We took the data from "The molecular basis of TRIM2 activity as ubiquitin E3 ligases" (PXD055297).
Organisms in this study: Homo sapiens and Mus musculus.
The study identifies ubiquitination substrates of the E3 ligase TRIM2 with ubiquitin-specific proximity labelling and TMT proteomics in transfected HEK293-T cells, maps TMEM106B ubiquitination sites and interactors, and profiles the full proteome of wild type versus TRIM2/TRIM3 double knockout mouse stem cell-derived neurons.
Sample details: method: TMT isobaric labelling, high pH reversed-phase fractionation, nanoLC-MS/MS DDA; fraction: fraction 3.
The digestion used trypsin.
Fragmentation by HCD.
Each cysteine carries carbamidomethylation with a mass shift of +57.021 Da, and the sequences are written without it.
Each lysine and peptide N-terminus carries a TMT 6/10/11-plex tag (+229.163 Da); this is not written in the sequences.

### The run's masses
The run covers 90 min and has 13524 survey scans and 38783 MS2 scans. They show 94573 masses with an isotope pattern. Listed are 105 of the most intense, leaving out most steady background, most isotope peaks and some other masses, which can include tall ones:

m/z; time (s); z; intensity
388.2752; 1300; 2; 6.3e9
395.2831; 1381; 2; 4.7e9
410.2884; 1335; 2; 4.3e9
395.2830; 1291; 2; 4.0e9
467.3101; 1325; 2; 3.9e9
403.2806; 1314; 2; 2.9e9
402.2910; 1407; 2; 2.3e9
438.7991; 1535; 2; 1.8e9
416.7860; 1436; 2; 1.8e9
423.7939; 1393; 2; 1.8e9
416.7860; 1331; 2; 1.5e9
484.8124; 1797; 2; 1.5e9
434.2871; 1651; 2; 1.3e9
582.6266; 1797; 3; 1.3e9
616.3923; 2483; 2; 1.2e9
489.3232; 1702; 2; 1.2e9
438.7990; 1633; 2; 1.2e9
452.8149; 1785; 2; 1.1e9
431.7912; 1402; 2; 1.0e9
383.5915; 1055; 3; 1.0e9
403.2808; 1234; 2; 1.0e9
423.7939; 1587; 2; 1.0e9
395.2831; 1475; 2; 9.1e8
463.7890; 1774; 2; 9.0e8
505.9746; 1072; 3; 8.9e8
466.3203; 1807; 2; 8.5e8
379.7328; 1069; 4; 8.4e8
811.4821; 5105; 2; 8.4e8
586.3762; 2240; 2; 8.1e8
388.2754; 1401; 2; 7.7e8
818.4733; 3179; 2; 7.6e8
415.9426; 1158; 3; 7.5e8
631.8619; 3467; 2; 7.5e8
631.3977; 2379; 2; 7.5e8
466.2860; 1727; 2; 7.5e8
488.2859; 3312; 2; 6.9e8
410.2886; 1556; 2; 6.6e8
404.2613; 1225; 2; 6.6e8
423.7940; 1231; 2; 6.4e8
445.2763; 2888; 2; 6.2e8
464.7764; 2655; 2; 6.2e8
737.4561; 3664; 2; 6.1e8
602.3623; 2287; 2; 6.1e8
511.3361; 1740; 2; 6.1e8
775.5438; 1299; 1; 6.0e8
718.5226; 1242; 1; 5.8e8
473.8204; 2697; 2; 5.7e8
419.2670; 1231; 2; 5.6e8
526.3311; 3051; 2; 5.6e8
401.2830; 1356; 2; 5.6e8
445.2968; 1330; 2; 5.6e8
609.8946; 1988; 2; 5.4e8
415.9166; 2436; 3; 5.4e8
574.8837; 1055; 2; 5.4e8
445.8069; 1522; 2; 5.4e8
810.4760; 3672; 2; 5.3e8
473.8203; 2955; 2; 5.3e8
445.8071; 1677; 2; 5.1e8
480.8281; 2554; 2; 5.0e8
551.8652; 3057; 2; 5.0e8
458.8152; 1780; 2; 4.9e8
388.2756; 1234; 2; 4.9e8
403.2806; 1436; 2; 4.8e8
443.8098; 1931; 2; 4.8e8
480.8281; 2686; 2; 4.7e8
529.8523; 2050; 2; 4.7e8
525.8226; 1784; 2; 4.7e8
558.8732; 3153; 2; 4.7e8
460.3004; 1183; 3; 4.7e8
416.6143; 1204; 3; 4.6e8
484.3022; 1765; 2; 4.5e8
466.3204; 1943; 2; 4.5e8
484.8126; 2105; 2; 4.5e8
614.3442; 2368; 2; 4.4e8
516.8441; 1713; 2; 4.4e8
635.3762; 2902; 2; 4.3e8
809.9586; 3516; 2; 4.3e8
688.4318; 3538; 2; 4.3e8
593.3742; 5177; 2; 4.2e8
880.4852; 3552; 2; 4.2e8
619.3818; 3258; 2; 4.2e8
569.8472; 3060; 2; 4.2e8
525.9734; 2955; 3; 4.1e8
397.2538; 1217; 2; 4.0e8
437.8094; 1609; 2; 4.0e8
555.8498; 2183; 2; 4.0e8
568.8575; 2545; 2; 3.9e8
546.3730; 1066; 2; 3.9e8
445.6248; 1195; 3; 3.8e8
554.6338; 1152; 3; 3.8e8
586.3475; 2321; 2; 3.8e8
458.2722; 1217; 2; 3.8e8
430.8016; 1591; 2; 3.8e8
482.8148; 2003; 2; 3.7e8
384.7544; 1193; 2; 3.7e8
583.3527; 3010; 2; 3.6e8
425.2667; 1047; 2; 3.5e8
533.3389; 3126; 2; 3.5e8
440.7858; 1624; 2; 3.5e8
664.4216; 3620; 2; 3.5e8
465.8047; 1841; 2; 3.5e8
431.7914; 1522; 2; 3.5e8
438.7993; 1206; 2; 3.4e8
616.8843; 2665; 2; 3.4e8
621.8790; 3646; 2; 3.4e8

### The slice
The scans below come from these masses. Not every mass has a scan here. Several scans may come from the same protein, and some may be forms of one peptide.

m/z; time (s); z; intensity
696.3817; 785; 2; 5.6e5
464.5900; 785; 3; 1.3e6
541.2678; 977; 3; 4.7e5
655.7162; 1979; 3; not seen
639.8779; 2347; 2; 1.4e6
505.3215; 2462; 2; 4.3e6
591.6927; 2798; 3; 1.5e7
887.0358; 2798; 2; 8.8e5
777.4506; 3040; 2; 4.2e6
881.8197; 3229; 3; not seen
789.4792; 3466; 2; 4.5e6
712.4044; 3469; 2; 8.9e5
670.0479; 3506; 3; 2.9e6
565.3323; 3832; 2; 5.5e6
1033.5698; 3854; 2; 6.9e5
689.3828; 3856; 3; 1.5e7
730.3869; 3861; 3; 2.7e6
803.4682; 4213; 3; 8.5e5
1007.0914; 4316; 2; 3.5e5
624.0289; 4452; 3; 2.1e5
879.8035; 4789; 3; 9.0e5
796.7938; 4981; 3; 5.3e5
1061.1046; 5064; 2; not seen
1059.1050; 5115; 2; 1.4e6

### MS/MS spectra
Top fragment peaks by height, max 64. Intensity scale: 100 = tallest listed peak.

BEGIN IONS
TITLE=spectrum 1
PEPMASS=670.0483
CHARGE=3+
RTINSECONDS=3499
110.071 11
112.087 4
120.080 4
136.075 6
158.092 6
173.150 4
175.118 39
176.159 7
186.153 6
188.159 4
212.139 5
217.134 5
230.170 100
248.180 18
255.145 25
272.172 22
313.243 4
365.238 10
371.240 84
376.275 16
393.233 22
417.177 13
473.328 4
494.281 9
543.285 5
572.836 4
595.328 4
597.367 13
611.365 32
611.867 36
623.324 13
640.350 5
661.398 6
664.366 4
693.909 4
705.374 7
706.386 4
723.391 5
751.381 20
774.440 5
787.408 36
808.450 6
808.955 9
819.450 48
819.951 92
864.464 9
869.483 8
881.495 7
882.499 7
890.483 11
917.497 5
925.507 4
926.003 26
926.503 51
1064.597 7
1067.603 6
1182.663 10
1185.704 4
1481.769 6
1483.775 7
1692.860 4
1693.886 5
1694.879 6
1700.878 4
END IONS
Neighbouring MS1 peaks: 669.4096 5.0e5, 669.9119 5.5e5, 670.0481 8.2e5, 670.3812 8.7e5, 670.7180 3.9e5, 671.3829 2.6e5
Ions assigned: 175.118 is y1 +R | 272.172 is y2 +P | 371.240 is y3 +V | 543.285 is y5 +GD | 787.408 is y7 +PF | 572.836 is y8++ +K | 808.450 is y12++ | 393.233 is b1 +Y | 494.281 is b2 +T | 623.324 is b3 +E | 751.381 is b4 +Q | 864.464 is b5 +L | 611.365 is b6++ +K | 819.450 is b10++ | 158.092 is y1-NH3 | 255.145 is y2-NH3 | 365.238 is a1 | 595.328 is a3 | 723.391 is a4 | 664.366 is precursor-NH3+++ | 417.177 is int. PFGD | 112.087 is imm R-NH3 | 120.080 is imm F | 136.075 is imm Y | 230.170 is intact tag | 611.867 is b6++ 13C | 808.955 is y12++ 13C | 819.951 is b10++ 13C
Best hit: YTEQLKPFGDVPR
Certainty: almost certain
Source protein: Glypican-4 (Gpc4, P51655)

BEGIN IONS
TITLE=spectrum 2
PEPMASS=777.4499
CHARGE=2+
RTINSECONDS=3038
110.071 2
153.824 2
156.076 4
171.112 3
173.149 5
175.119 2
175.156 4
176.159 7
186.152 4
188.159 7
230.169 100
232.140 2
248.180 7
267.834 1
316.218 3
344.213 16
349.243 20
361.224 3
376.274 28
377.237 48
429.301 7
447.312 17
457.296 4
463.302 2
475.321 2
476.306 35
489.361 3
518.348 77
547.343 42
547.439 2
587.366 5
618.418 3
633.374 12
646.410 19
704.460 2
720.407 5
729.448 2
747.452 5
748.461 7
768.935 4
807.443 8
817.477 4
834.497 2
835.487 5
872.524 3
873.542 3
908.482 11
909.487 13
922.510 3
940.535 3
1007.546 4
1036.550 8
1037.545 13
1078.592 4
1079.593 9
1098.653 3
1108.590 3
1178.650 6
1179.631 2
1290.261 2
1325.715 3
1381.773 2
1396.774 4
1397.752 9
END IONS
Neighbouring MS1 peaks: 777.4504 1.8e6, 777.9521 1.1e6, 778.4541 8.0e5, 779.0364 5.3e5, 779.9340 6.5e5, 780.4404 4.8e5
Ions assigned: 376.274 is y1 +K | 447.312 is y2 +A | 518.348 is y3 +A | 633.374 is y4 +N(deam) | 720.407 is y5 +S | 807.443 is y6 +S | 908.482 is y7 +T | 1007.546 is y8 +V | 1078.592 is y9 +A | 377.237 is b1 +F | 476.306 is b2 +V | 547.343 is b3 +A | 646.410 is b4 +V | 747.452 is b5 +T | 834.497 is b6 +S | 1036.550 is b8 +SN(deam) | 429.301 is y2-H2O | 729.448 is b5-H2O | 349.243 is a1 | 618.418 is a4 | 768.935 is precursor-NH3++ | 171.112 is int. VA | 230.169 is intact tag | 909.487 is y7 13C
Best hit: FVAVTSSN(deam)AAK
Certainty: almost certain
Source protein: Dihydropyrimidinase-related protein 5 (Dpysl5, Q9EQF6)

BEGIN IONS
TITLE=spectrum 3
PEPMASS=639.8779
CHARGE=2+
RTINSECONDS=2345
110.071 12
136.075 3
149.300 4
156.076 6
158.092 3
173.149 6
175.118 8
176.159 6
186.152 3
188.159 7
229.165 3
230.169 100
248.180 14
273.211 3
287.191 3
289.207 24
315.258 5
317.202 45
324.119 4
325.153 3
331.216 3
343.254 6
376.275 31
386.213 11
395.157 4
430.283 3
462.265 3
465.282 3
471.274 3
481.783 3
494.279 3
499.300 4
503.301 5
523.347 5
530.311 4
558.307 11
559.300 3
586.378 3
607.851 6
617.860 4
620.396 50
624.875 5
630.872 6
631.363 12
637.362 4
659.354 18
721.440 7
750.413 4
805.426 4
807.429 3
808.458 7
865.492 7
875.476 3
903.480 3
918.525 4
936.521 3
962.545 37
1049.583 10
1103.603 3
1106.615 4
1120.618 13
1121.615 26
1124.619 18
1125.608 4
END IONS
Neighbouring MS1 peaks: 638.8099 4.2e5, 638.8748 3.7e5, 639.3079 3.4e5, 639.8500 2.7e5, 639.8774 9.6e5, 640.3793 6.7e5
Ions assigned: 376.275 is y1 +K | 523.347 is y2 +F | 620.396 is y3 +P | 721.440 is y4 +T | 865.492 is y6 +GS | 962.545 is y7 +P | 481.783 is y7++ | 317.202 is b1 +S | 471.274 is b3 +PG | 558.307 is b4 +S | 659.354 is b5 +T | 903.480 is b7 +PF | 289.207 is a1 | 530.311 is a4 | 875.476 is a7 | 630.872 is precursor-H2O++ | 631.363 is precursor-NH3++ | 230.169 is intact tag
Best hit: SPGSTPFK
Certainty: almost certain
Source protein: LIM and calponin homology domains-containing protein 1 (Limch1, Q3UH68)

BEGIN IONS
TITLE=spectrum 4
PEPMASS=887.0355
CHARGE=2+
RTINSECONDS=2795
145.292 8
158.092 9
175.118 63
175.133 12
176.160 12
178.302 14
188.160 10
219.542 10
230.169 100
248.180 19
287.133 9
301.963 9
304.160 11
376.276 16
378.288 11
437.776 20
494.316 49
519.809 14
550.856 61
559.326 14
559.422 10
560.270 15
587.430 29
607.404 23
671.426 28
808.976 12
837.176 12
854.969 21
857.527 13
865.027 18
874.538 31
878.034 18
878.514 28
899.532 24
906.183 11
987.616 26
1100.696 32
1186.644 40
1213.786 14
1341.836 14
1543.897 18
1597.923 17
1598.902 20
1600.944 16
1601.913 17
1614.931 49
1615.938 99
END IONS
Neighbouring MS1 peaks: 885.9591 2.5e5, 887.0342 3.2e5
Ions assigned: 175.118 is y1 +R | 304.160 is y2 +E | 560.270 is y4 +QQ | 899.532 is y7 +LLL | 1186.644 is y10 +GTE | 587.430 is b1 +K | 874.538 is b4 +GTE | 987.616 is b5 +L | 494.316 is b5++ | 1100.696 is b6 +L | 550.856 is b6++ | 1213.786 is b7 +L | 607.404 is b7++ | 1341.836 is b8 +Q | 671.426 is b8++ | 158.092 is y1-NH3 | 287.133 is y2-NH3 | 857.527 is b4-NH3 | 878.034 is precursor-H2O++ | 878.514 is precursor-NH3++ | 230.169 is intact tag
Best hit: KGTELLLQQER
Certainty: almost certain
Source protein: Leucyl-cystinyl aminopeptidase (Lnpep, Q8C129)

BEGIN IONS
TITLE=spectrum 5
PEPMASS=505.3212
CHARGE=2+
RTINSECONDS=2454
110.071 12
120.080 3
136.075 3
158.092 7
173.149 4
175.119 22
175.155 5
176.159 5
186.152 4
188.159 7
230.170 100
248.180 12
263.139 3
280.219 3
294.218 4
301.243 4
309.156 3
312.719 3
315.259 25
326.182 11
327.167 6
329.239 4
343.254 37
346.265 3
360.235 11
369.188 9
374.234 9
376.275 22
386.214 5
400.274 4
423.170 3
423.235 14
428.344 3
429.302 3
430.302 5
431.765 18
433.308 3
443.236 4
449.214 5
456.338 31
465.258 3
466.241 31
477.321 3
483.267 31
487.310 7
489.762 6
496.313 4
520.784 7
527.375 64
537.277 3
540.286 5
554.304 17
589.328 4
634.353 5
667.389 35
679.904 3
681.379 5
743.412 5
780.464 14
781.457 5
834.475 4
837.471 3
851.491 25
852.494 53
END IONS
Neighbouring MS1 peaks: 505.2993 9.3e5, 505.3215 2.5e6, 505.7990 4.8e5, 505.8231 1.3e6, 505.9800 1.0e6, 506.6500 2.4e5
Ions assigned: 175.119 is y1 +R | 386.214 is y4 +PGG | 483.267 is y5 +P | 554.304 is y6 +A | 667.389 is y7 +L | 343.254 is b1 +I | 456.338 is b2 +L | 527.375 is b3 +A | 158.092 is y1-NH3 | 369.188 is y4-NH3 | 466.241 is y5-NH3 | 537.277 is y6-NH3 | 315.259 is a1 | 428.344 is a2 | 496.313 is precursor-H2O++ | 309.156 is int. PPGG | 230.170 is intact tag
Best hit: ILAPPGGR
Certainty: almost certain
Source protein: Dihydropyrimidinase-related protein 5 (Dpysl5, Q9EQF6)

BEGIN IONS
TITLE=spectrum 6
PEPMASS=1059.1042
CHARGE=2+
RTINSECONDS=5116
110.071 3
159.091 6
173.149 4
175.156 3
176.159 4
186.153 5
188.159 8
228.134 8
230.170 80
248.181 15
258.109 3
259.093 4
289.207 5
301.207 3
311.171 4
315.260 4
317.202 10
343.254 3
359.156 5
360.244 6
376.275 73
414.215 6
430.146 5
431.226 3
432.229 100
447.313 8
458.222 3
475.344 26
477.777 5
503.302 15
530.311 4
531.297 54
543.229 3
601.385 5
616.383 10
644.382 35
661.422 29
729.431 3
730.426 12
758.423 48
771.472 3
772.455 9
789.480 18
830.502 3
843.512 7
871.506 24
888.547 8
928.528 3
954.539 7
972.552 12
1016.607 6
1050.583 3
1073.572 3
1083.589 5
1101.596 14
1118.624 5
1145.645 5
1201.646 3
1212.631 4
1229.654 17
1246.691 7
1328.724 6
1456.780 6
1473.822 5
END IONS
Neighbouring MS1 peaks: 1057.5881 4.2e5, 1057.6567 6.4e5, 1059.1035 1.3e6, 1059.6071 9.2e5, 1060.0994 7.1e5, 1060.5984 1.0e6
Ions assigned: 376.275 is y1 +K | 475.344 is y2 +V | 661.422 is y3 +W | 789.480 is y4 +Q | 888.547 is y5 +V | 1016.607 is y6 +Q | 1145.645 is y7 +E | 1246.691 is y8 +T | 1473.822 is y10 +NL | 317.202 is b1 +S | 432.229 is b2 +D | 531.297 is b3 +V | 644.382 is b4 +I | 758.423 is b5 +N | 871.506 is b6 +L | 972.552 is b7 +T | 1101.596 is b8 +E | 1229.654 is b9 +Q | 1328.724 is b10 +V | 1456.780 is b11 +Q | 771.472 is y4-H2O | 772.455 is y4-NH3 | 414.215 is b2-H2O | 954.539 is b7-H2O | 1083.589 is b8-H2O | 1212.631 is b9-NH3 | 289.207 is a1 | 503.302 is a3 | 616.383 is a4 | 730.426 is a5 | 843.512 is a6 | 1050.583 is precursor-NH3++ | 228.134 is int. IN | 258.109 is int. EQ | 359.156 is int. TEQ | 458.222 is int. NLTE | 159.091 is imm W | 230.170 is intact tag
Best hit: SDVINLTEQVQWVK
Certainty: almost certain
Source protein: Leucyl-cystinyl aminopeptidase (Lnpep, Q8C129)

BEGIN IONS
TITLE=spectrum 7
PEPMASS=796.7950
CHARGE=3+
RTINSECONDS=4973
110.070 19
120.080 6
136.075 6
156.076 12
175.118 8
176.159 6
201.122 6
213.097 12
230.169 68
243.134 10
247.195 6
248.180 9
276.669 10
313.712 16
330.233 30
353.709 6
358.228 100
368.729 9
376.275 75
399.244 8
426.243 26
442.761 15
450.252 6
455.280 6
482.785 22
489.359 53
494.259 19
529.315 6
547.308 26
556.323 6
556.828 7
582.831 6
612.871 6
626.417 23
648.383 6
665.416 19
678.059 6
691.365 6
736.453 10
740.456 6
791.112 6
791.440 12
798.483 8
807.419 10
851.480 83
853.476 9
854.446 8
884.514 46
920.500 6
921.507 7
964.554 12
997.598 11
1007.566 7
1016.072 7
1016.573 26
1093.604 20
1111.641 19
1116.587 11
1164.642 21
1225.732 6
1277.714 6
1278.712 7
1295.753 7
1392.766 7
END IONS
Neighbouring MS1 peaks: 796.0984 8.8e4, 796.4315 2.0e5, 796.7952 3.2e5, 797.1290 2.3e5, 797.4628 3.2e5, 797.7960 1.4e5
Ions assigned: 376.275 is y1 +K | 489.359 is y2 +L | 626.417 is y3 +H | 313.712 is y3++ | 740.456 is y4 +N | 399.244 is y5++ +G | 884.514 is y6 +S | 442.761 is y6++ | 997.598 is y7 +L | 1111.641 is y8 +N | 556.323 is y8++ | 612.871 is y9++ +L | 1295.753 is y10 +A | 648.383 is y10++ | 1016.072 is y17++ | 358.228 is b1 +Q | 455.280 is b2 +P | 665.416 is b4 +PL | 736.453 is b5 +A | 851.480 is b6 +D | 1093.604 is b8 +LE | 1164.642 is b9 +A | 853.476 is y14-H2O++ | 1007.566 is y17-NH3++ | 330.233 is a1 | 791.112 is precursor-NH3+++ | 201.122 is int. LS | 243.134 is int. LE | 494.259 is int. PPLAD | 110.070 is imm H | 230.169 is intact tag | 556.828 is y8++ 13C | 791.440 is precursor-NH3+++ 13C
Best hit: QPPLADLEALNLSGNHLK
Certainty: almost certain
Source protein: Trophoblast glycoprotein (Tpbg, Q9Z0L0)

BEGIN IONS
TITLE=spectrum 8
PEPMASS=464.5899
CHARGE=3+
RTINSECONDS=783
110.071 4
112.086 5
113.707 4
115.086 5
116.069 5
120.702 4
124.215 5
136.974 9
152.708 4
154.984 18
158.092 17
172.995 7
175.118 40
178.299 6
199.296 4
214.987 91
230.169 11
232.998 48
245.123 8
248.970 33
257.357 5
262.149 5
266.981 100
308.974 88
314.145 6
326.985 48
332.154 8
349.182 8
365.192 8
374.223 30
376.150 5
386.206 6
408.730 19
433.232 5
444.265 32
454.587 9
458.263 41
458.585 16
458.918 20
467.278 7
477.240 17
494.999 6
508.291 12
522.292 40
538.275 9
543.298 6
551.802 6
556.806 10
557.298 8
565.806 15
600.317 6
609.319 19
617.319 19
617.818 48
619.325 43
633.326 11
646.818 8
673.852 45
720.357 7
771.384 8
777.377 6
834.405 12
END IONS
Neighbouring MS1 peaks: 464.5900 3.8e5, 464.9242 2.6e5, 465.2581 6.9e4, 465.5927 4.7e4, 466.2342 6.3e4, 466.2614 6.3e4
Ions assigned: 175.118 is y1 +R | 262.149 is y2 +S | 349.182 is y3 +S | 477.240 is y4 +Q | 633.326 is y6 +GV | 720.357 is y7 +S | 777.377 is y8 +G | 834.405 is y9 +G | 538.275 is y11++ +GR(me2) | 374.223 is b2 +SG | 408.730 is b7++ | 458.263 is b8++ +V | 522.292 is b9++ +Q | 565.806 is b10++ +S | 609.319 is b11++ +S | 158.092 is y1-NH3 | 245.123 is y2-NH3 | 332.154 is y3-NH3 | 556.806 is b10-H2O++ | 557.298 is b10-NH3++ | 600.317 is b11-H2O++ | 458.585 is precursor-H2O+++ | 458.918 is precursor-NH3+++ | 112.086 is imm R-NH3 | 230.169 is intact tag
Best hit: SGR(me2)GGSGVQSSR
Certainty: highly likely
Source protein: Nuclear RNA export factor 1 (Nxf1, Q99JX7)

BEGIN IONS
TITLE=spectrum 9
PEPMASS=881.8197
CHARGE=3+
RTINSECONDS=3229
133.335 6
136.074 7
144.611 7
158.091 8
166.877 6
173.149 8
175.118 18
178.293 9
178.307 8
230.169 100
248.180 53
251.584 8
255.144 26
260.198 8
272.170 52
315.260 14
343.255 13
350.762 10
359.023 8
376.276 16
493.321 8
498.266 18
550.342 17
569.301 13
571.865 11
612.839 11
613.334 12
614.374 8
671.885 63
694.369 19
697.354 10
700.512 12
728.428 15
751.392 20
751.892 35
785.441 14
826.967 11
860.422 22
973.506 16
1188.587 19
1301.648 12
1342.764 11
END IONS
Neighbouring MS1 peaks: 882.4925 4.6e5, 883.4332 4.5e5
Ions assigned: 175.118 is y1 +R | 272.170 is y2 +P | 498.266 is y4 +PE | 569.301 is y5 +A | 697.354 is y6 +Q | 860.422 is y7 +Y | 973.506 is y8 +I | 1188.587 is y10 +NT | 343.255 is b1 +I | 700.512 is b2 +K | 350.762 is b2++ | 550.342 is b6++ | 614.374 is b8++ +AG | 1342.764 is b9 +D | 671.885 is b9++ | 728.428 is b10++ +I | 785.441 is b11++ +N | 158.091 is y1-NH3 | 255.144 is y2-NH3 | 826.967 is b12-H2O++ | 315.260 is a1 | 136.074 is imm Y | 230.169 is intact tag
Best hit: IKPSQSAGDINTIYQAPEPR
Certainty: almost certain
Source protein: Mitogen-activated protein kinase kinase kinase 3 (Map3k3, Q61084)

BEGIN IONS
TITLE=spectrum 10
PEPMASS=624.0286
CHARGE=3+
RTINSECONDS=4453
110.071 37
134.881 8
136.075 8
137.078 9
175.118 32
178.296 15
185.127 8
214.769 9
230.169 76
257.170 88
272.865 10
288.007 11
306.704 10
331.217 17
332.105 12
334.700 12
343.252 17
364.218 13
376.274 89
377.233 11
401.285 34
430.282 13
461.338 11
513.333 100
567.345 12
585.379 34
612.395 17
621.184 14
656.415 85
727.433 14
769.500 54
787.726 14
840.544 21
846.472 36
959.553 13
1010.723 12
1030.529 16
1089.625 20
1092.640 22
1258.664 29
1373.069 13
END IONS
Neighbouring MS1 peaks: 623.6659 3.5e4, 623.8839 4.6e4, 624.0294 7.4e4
Ions assigned: 376.274 is y1 +K | 513.333 is y2 +H | 257.170 is y2++ | 612.395 is y3 +V | 306.704 is y3++ | 727.433 is y4 +D | 364.218 is y4++ | 1030.529 is y7 +SSE | 343.252 is b1 +I | 585.379 is b3 +LE | 656.415 is b4 +A | 769.500 is b5 +L | 840.544 is b6 +A | 1258.664 is b10 | 185.127 is int. AL | 332.105 is int. SED | 110.071 is imm H | 230.169 is intact tag
Best hit: ILEALASSEDVHK
Certainty: almost certain
Source protein: Leucyl-cystinyl aminopeptidase (Lnpep, Q8C129)

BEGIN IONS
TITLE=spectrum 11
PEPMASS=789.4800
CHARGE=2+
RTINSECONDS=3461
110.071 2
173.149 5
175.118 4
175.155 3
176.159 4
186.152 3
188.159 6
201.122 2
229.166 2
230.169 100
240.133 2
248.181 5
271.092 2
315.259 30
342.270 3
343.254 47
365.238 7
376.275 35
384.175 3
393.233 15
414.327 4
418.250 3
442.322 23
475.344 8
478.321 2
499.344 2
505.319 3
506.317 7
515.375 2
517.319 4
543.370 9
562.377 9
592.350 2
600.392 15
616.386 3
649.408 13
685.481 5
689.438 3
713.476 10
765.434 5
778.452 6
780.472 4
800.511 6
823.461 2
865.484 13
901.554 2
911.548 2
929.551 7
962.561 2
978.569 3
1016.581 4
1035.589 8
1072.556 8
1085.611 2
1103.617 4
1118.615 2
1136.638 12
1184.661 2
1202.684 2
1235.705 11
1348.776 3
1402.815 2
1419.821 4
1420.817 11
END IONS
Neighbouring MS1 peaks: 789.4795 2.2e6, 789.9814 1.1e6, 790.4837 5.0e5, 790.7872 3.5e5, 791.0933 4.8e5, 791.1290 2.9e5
Ions assigned: 376.275 is y1 +K | 475.344 is y2 +V | 562.377 is y3 +S | 649.408 is y4 +S | 778.452 is y5 +E | 865.484 is y6 +S | 978.569 is y7 +L | 1035.589 is y8 +G | 1136.638 is y9 +T | 1235.705 is y10 +V | 343.254 is b1 +I | 442.322 is b2 +V | 543.370 is b3 +T | 600.392 is b4 +G | 713.476 is b5 +L | 800.511 is b6 +S | 929.551 is b7 +E | 1016.581 is b8 +S | 1103.617 is b9 +S | 1202.684 is b10 +V | 911.548 is b7-H2O | 1085.611 is b9-H2O | 315.259 is a1 | 414.327 is a2 | 515.375 is a3 | 685.481 is a5 | 901.554 is a7 | 780.472 is precursor-H2O++ | 201.122 is int. VT | 230.169 is intact tag
Best hit: IVTGLSESSVK
Certainty: almost certain
Source protein: a variant or close relative of Armadillo repeat-containing protein 8 (Armc8, Q9DBR3)

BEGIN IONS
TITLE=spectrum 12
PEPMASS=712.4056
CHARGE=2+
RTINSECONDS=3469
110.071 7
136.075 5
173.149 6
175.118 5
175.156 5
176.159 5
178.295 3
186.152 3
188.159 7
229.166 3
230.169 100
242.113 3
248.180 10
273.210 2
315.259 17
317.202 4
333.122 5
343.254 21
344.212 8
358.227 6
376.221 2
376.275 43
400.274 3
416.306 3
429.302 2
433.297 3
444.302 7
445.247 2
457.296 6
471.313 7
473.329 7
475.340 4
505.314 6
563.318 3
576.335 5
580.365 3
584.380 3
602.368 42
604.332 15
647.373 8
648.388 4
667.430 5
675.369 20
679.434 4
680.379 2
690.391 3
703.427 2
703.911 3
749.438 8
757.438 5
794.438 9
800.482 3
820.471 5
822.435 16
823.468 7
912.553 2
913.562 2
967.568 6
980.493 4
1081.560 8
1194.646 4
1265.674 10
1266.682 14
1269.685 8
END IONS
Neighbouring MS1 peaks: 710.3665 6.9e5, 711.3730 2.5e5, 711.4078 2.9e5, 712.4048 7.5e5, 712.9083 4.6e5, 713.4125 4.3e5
Ions assigned: 376.275 is y1 +K | 505.314 is y2 +E | 602.368 is y3 +P | 749.438 is y4 +F | 820.471 is y5 +A | 1081.560 is y7 +TC | 343.254 is b1 +L | 444.302 is b2 +T | 604.332 is b3 +C | 675.369 is b4 +A | 822.435 is b5 +F | 315.259 is a1 | 416.306 is a2 | 576.335 is a3 | 647.373 is a4 | 794.438 is a5 | 333.122 is int. TCA | 230.169 is intact tag
Best hit: LTCAFPEK
Certainty: almost certain
Source protein: Trophoblast glycoprotein (Tpbg, Q9Z0L0)

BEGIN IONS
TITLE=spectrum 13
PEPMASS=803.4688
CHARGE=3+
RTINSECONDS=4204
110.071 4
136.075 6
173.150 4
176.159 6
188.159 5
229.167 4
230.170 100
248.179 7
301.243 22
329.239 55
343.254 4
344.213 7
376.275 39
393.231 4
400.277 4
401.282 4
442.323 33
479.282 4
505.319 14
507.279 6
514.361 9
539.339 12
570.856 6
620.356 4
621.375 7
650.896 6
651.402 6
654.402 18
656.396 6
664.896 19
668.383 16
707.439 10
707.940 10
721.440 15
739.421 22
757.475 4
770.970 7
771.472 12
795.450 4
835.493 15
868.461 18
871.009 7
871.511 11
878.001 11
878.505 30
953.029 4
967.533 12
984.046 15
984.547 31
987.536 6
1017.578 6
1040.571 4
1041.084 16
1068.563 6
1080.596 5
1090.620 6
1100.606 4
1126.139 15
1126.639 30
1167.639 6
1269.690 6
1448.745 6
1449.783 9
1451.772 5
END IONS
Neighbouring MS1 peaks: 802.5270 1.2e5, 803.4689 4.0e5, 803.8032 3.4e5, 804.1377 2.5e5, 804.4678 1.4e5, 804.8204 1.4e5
Ions assigned: 376.275 is y1 +K | 505.319 is y2 +E | 668.383 is y3 +Y | 739.421 is y4 +A | 868.461 is y5 +E | 967.533 is y6 +V | 1167.639 is y8 +SL | 878.001 is y11++ +KET | 984.046 is y13++ +PD | 1040.571 is y14++ +L | 329.239 is b1 +V | 442.323 is b2 +L | 654.402 is b4 +PD | 570.856 is b6++ +KE | 621.375 is b7++ +T | 664.896 is b8++ +S | 721.440 is b9++ +L | 770.970 is b10++ +V | 835.493 is b11++ +E | 871.009 is b12++ +A | 301.243 is a1 | 136.075 is imm Y | 230.170 is intact tag | 771.472 is b10++ 13C | 871.511 is b12++ 13C | 984.547 is y13++ 13C
Best hit: VLPDKETSLVEAYEK
Certainty: almost certain
Source protein: Dihydropyrimidinase-related protein 5 (Dpysl5, Q9EQF6)

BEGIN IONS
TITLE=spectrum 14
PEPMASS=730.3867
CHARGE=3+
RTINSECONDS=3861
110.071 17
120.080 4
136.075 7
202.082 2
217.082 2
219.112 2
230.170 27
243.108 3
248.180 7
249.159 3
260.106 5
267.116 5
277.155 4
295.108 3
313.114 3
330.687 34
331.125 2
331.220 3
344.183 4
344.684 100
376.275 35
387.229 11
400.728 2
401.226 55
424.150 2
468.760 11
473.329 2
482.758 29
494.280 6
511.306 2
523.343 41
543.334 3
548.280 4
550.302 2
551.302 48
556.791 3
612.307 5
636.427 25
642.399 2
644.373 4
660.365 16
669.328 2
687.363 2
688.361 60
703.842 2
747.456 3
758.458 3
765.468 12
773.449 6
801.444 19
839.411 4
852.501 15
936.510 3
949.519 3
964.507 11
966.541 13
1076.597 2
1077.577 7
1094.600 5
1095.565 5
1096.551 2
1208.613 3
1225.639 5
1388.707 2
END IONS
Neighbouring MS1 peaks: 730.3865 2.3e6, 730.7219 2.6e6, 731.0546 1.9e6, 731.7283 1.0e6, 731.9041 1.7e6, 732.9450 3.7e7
Ions assigned: 376.275 is y1 +K | 523.343 is y2 +F | 636.427 is y3 +L | 765.468 is y4 +E | 852.501 is y5 +S | 966.541 is y6 +N | 1094.600 is y7 +Q | 1225.639 is y8 +M | 1388.707 is y9 +Y | 331.220 is b1 +T | 494.280 is b2 +Y | 551.302 is b3 +G | 688.361 is b4 +H | 344.684 is b4++ | 801.444 is b5 +L | 401.226 is b5++ | 964.507 is b6 +Y | 482.758 is b6++ | 548.280 is b7++ +M | 612.307 is b8++ +Q | 669.328 is b9++ +N | 747.456 is y4-H2O | 949.519 is y6-NH3 | 1076.597 is y7-H2O | 1077.577 is y7-NH3 | 1208.613 is y8-NH3 | 703.842 is b10-H2O++ | 660.365 is a4 | 773.449 is a5 | 936.510 is a6 | 202.082 is int. NS | 217.082 is int. SE | 243.108 is int. QN | 249.159 is int. LY-CO | 260.106 is int. MQ | 267.116 is int. YM-CO | 277.155 is int. LY | 295.108 is int. YM | 313.114 is int. NSE-H2O | 331.125 is int. NSE | 110.071 is imm H | 120.080 is imm F | 136.075 is imm Y | 230.170 is intact tag
Best hit: TYGHLYMQNSELFK
Certainty: almost certain
Source protein: Glypican-4 (Gpc4, P51655)

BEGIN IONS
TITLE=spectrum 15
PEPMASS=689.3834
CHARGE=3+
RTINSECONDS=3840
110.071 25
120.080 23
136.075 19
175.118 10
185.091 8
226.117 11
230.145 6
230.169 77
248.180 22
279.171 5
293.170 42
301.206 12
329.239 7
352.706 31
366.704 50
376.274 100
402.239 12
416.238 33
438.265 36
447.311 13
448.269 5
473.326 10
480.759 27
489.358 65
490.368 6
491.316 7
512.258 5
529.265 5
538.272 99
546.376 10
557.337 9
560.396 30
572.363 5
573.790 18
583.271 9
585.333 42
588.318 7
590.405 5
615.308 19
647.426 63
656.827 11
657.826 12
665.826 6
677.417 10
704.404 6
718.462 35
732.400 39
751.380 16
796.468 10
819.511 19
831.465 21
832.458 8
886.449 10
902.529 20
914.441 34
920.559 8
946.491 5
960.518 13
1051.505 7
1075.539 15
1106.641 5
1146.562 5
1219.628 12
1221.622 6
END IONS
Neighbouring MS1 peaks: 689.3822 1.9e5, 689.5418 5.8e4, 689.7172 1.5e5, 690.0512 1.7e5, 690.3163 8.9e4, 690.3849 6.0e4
Ions assigned: 376.274 is y1 +K | 489.358 is y2 +L | 560.396 is y3 +A | 647.426 is y4 +S | 718.462 is y5 +A | 819.511 is y6 +T | 920.559 is y7 +T | 301.206 is b1 +A | 438.265 is b2 +H | 585.333 is b3 +F | 293.170 is b3++ | 732.400 is b4 +F | 366.704 is b4++ | 831.465 is b5 +V | 416.238 is b5++ | 960.518 is b6 +E | 480.759 is b6++ | 1075.539 is b7 +D | 538.272 is b7++ | 573.790 is b8++ +A | 529.265 is b7-H2O++ | 615.308 is b9-H2O++ | 665.826 is b10-H2O++ | 557.337 is a3 | 704.404 is a4 | 110.071 is imm H | 120.080 is imm F | 230.169 is intact tag
Best hit: AHFFVEDATTASALK
Certainty: almost certain
Source protein: Nuclear RNA export factor 1 (Nxf1, Q99JX7)

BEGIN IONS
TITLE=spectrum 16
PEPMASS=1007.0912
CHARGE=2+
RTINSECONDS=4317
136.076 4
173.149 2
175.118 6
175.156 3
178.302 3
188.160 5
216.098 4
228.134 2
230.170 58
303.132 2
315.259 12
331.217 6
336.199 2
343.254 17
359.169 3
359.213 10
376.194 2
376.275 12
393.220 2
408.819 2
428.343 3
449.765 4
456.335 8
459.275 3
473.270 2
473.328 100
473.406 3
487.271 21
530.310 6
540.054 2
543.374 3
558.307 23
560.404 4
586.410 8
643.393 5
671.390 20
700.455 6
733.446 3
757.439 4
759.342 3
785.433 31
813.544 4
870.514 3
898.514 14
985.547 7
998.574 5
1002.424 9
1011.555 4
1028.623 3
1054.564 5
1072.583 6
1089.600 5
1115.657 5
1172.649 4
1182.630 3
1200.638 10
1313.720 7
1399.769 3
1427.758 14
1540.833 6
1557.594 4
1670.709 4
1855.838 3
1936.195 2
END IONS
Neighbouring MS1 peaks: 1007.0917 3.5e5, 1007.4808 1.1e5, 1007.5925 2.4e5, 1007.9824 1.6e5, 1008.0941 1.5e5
Ions assigned: 376.275 is y1 +K | 473.328 is y2 +P | 586.410 is y3 +I | 700.455 is y4 +N | 813.544 is y5 +L | 1028.623 is y7 +SQ | 1115.657 is y8 +S | 359.213 is b1 +E | 487.271 is b2 +Q | 558.307 is b3 +A | 671.390 is b4 +L | 785.433 is b5 +N | 898.514 is b6 +L | 985.547 is b7 +S | 1072.583 is b8 +S | 1200.638 is b9 +Q | 1313.720 is b10 +L | 1427.758 is b11 +N | 1540.833 is b12 +I | 1054.564 is b8-H2O | 1182.630 is b9-H2O | 331.217 is a1 | 459.275 is a2 | 530.310 is a3 | 643.393 is a4 | 757.439 is a5 | 1172.649 is a9 | 1399.769 is a11 | 998.574 is precursor-NH3++ | 216.098 is int. SQ | 228.134 is int. LN | 303.132 is int. SSQ | 230.170 is intact tag
Best hit: EQALNLSSQLNIPK
Certainty: almost certain
Source protein: Protein PTHB1 (Bbs9, Q811G0)

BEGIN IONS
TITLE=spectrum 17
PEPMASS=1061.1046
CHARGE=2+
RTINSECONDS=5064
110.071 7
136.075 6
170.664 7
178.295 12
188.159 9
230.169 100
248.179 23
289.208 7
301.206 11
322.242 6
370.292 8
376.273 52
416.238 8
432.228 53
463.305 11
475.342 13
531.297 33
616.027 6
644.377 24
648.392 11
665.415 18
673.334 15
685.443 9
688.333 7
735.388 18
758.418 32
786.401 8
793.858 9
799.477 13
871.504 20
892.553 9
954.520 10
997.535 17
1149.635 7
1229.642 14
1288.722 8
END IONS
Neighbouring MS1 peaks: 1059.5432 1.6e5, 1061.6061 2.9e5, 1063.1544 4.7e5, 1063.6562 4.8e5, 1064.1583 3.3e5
Relative to scan 6, this peptide measures about 4.00 Da heavier. Shared peaks include that scan's b2, b3, b4, b5, b6, b9, y1 and y2. Moved by the same mass: scan 6's y3 to 665.415, y5 to 892.553, y7 to 1149.635.
Ions assigned: 376.273 is y1 +K | 475.342 is y2 +V | 665.415 is y3 +W(kyn) | 892.553 is y5 +VQ | 1149.635 is y7 +EQ | 432.228 is b2 +SD | 531.297 is b3 +V | 644.377 is b4 +I | 758.418 is b5 +N | 871.504 is b6 +L | 1229.642 is b9 +TEQ | 648.392 is y3-NH3 | 289.208 is a1 | 230.169 is intact tag
Best hit: SDVINLTEQVQW(kyn)VK
Certainty: highly likely
Source protein: Leucyl-cystinyl aminopeptidase (Lnpep, Q8C129)

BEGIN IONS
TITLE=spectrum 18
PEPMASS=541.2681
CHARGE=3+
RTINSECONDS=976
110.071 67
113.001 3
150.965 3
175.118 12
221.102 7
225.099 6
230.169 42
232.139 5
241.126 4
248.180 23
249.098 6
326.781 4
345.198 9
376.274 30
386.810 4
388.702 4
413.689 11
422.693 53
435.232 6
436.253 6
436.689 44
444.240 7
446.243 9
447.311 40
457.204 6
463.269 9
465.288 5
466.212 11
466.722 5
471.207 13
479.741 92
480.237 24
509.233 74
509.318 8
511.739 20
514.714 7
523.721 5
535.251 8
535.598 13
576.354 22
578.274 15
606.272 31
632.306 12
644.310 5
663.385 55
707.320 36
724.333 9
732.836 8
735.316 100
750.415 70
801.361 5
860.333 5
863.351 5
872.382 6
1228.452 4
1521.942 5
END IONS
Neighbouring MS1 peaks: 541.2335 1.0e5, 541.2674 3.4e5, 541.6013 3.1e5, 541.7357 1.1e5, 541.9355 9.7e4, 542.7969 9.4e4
Ions assigned: 376.274 is y1 +K | 447.311 is y2 +A | 576.354 is y3 +E | 663.385 is y4 +S | 750.415 is y5 +S | 444.240 is y6++ +H | 345.198 is b1 +D | 446.243 is b2 +T | 606.272 is b3 +C | 735.316 is b4 +E | 436.689 is b5++ +H | 523.721 is b7++ +SS | 435.232 is y6-H2O++ | 514.714 is b7-H2O++ | 578.274 is a3 | 707.320 is a4 | 225.099 is int. HS | 110.071 is imm H | 230.169 is intact tag
Best hit: DTCEHSSEAK
Certainty: almost certain
Source protein: Single-stranded DNA-binding protein 3 (Ssbp3, Q9D032)

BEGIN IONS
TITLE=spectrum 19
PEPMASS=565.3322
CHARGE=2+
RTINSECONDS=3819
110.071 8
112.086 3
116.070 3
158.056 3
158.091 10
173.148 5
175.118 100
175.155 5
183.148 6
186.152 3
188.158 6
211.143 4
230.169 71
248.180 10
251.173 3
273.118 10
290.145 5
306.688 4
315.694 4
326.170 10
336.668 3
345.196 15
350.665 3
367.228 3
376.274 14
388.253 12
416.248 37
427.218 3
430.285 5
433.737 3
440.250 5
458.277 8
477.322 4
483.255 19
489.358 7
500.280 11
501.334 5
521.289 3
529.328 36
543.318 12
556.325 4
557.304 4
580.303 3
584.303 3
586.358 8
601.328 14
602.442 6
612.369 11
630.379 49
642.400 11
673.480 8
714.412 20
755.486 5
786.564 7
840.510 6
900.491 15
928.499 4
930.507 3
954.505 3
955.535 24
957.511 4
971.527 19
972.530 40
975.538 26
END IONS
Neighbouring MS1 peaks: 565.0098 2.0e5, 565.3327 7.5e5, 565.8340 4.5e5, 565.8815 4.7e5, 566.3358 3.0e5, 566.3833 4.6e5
Ions assigned: 175.118 is y1 +R | 290.145 is y2 +D | 500.280 is y4 +PL | 601.328 is y5 +T | 714.412 is y6 +I | 416.248 is b1 +W | 529.328 is b2 +I | 630.379 is b3 +T | 840.510 is b5 +PL | 955.535 is b6 +D | 158.091 is y1-NH3 | 273.118 is y2-NH3 | 483.255 is y4-NH3 | 584.303 is y5-NH3 | 612.369 is b3-H2O | 388.253 is a1 | 501.334 is a2 | 556.325 is precursor-H2O++ | 183.148 is int. PL-CO | 211.143 is int. PL | 326.170 is int. PLD | 427.218 is int. TPLD | 112.086 is imm R-NH3 | 230.169 is intact tag
Best hit: WITPLDR
Certainty: almost certain
Source protein: Guided entry of tail-anchored proteins factor 1 (Get1, Q8K0D7)

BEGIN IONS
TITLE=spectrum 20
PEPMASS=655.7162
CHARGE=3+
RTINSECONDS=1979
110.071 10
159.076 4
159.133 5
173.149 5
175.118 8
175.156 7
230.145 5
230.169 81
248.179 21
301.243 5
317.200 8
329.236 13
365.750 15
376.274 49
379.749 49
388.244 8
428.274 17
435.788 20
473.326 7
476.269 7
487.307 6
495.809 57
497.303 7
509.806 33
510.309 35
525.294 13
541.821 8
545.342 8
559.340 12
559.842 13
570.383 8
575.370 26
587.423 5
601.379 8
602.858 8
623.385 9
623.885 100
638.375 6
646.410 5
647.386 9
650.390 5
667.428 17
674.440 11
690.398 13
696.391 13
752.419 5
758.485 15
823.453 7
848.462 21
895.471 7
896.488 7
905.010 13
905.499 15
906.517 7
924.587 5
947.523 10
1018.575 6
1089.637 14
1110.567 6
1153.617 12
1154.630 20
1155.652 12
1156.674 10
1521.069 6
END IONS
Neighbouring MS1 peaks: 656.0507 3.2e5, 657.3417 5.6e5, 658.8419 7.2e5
Ions assigned: 376.274 is y1 +K | 575.370 is y3 +AQ | 690.398 is y4 +D | 848.462 is y6 +SA | 947.523 is y7 +V | 587.423 is b1 +K | 758.485 is b3 +GN | 379.749 is b3++ | 428.274 is b4++ +P | 509.806 is b5++ +Y | 559.340 is b6++ +V | 602.858 is b7++ +S | 638.375 is b8++ +A | 487.307 is y2-NH3 | 230.169 is intact tag | 510.309 is b5++ 13C | 559.842 is b6++ 13C
Best hit: KGNPYVSADAQK
Certainty: almost certain
Source protein: Discoidin, CUB and LCCL domain-containing protein 1 (Dcbld1, Q9D4J3)

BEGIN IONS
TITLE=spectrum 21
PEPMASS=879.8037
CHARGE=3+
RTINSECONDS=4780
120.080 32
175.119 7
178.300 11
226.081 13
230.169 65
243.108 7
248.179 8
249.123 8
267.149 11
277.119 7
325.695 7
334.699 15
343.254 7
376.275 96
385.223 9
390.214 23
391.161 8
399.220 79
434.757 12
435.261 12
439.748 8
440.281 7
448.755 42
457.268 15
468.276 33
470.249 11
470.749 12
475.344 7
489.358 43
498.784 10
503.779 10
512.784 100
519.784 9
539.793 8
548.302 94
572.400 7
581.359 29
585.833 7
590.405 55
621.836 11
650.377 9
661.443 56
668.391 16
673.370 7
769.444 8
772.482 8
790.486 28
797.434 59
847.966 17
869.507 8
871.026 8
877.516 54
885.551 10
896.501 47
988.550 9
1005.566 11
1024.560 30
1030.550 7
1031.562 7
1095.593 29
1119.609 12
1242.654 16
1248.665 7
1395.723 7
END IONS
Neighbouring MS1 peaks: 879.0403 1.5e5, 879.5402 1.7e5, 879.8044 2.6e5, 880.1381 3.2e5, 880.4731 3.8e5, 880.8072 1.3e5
Ions assigned: 376.275 is y1 +K | 489.358 is y2 +L | 590.405 is y3 +T | 661.443 is y4 +A | 790.486 is y5 +E | 877.516 is y6 +S | 1005.566 is y7 +Q | 1119.609 is y8 +N | 1248.665 is y9 +E | 1395.723 is y10 +F | 468.276 is b2 +TH | 581.359 is b3 +L | 668.391 is b4 +S | 334.699 is b4++ | 797.434 is b5 +E | 399.220 is b5++ | 896.501 is b6 +V | 448.755 is b6++ | 1024.560 is b7 +Q | 512.784 is b7++ | 1095.593 is b8 +A | 548.302 is b8++ | 1242.654 is b9 +F | 621.836 is b9++ | 572.400 is y3-H2O | 772.482 is y5-H2O | 988.550 is y7-NH3 | 650.377 is b4-H2O | 325.695 is b4-H2O++ | 390.214 is b5-H2O++ | 439.748 is b6-H2O++ | 503.779 is b7-H2O++ | 539.793 is b8-NH3++ | 440.281 is a2 | 243.108 is int. NQ | 249.123 is int. FE-CO | 277.119 is int. FE | 391.161 is int. FEN | 120.080 is imm F | 230.169 is intact tag
Best hit: THLSEVQAFFENQSEATLK
Certainty: almost certain
Source protein: Leucyl-cystinyl aminopeptidase (Lnpep, Q8C129)

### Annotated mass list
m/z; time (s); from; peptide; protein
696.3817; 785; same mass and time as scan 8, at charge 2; SGR(me2)GGSGVQSSR; Nxf1
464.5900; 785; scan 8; SGR(me2)GGSGVQSSR; Nxf1
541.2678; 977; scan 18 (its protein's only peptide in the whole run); DTCEHSSEAK; Ssbp3 (rests on one peptide)
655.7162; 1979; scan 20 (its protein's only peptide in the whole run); KGNPYVSADAQK; Dcbld1 (rests on one peptide)
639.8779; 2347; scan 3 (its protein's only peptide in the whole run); SPGSTPFK; Limch1 (rests on one peptide)
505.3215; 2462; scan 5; ILAPPGGR; Dpysl5
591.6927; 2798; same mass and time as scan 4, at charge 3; KGTELLLQQER; Lnpep
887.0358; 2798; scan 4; KGTELLLQQER; Lnpep
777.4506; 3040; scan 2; FVAVTSSN(deam)AAK; Dpysl5
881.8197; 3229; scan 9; IKPSQSAGDINTIYQAPEPR; Map3k3
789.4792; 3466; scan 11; IVTGLSESSVK; a variant or close relative of Armc8
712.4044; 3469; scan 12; LTCAFPEK; Tpbg
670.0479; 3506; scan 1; YTEQLKPFGDVPR; Gpc4
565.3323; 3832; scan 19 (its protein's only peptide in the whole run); WITPLDR; Get1 (rests on one peptide)
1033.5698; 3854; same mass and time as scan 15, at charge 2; AHFFVEDATTASALK; Nxf1
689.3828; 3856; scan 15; AHFFVEDATTASALK; Nxf1
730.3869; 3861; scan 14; TYGHLYMQNSELFK; Gpc4
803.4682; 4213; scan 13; VLPDKETSLVEAYEK; Dpysl5
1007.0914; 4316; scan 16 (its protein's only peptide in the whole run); EQALNLSSQLNIPK; Bbs9 (rests on one peptide)
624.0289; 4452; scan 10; ILEALASSEDVHK; Lnpep
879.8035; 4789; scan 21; THLSEVQAFFENQSEATLK; Lnpep
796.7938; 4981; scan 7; QPPLADLEALNLSGNHLK; Tpbg
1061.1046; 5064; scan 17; SDVINLTEQVQW(kyn)VK; Lnpep
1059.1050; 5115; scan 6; SDVINLTEQVQWVK; Lnpep

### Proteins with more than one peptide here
- Scans 1 and 14: 2 peptides of Glypican-4 (Gpc4, P51655). These scans cover residues 127-140 and 193-205 of its 557 residues.
- Scans 2, 5 and 13: 3 peptides of Dihydropyrimidinase-related protein 5 (Dpysl5, Q9EQF6). These scans cover residues 101-115, 373-383 and 552-559 of its 564 residues.
- Scans 4, 6, 10, 17 and 21: 4 peptides of Leucyl-cystinyl aminopeptidase (Lnpep, Q8C129). These scans cover residues 624-634, 678-691, 893-905 and 978-996 of its 1025 residues.
- Scans 7 and 12: 2 peptides of Trophoblast glycoprotein (Tpbg, Q9Z0L0). These scans cover residues 114-131 and 327-334 of its 426 residues.
- Scans 8 and 15: 2 peptides of Nuclear RNA export factor 1 (Nxf1, Q99JX7). These scans cover residues 39-50 and 158-172 of its 618 residues.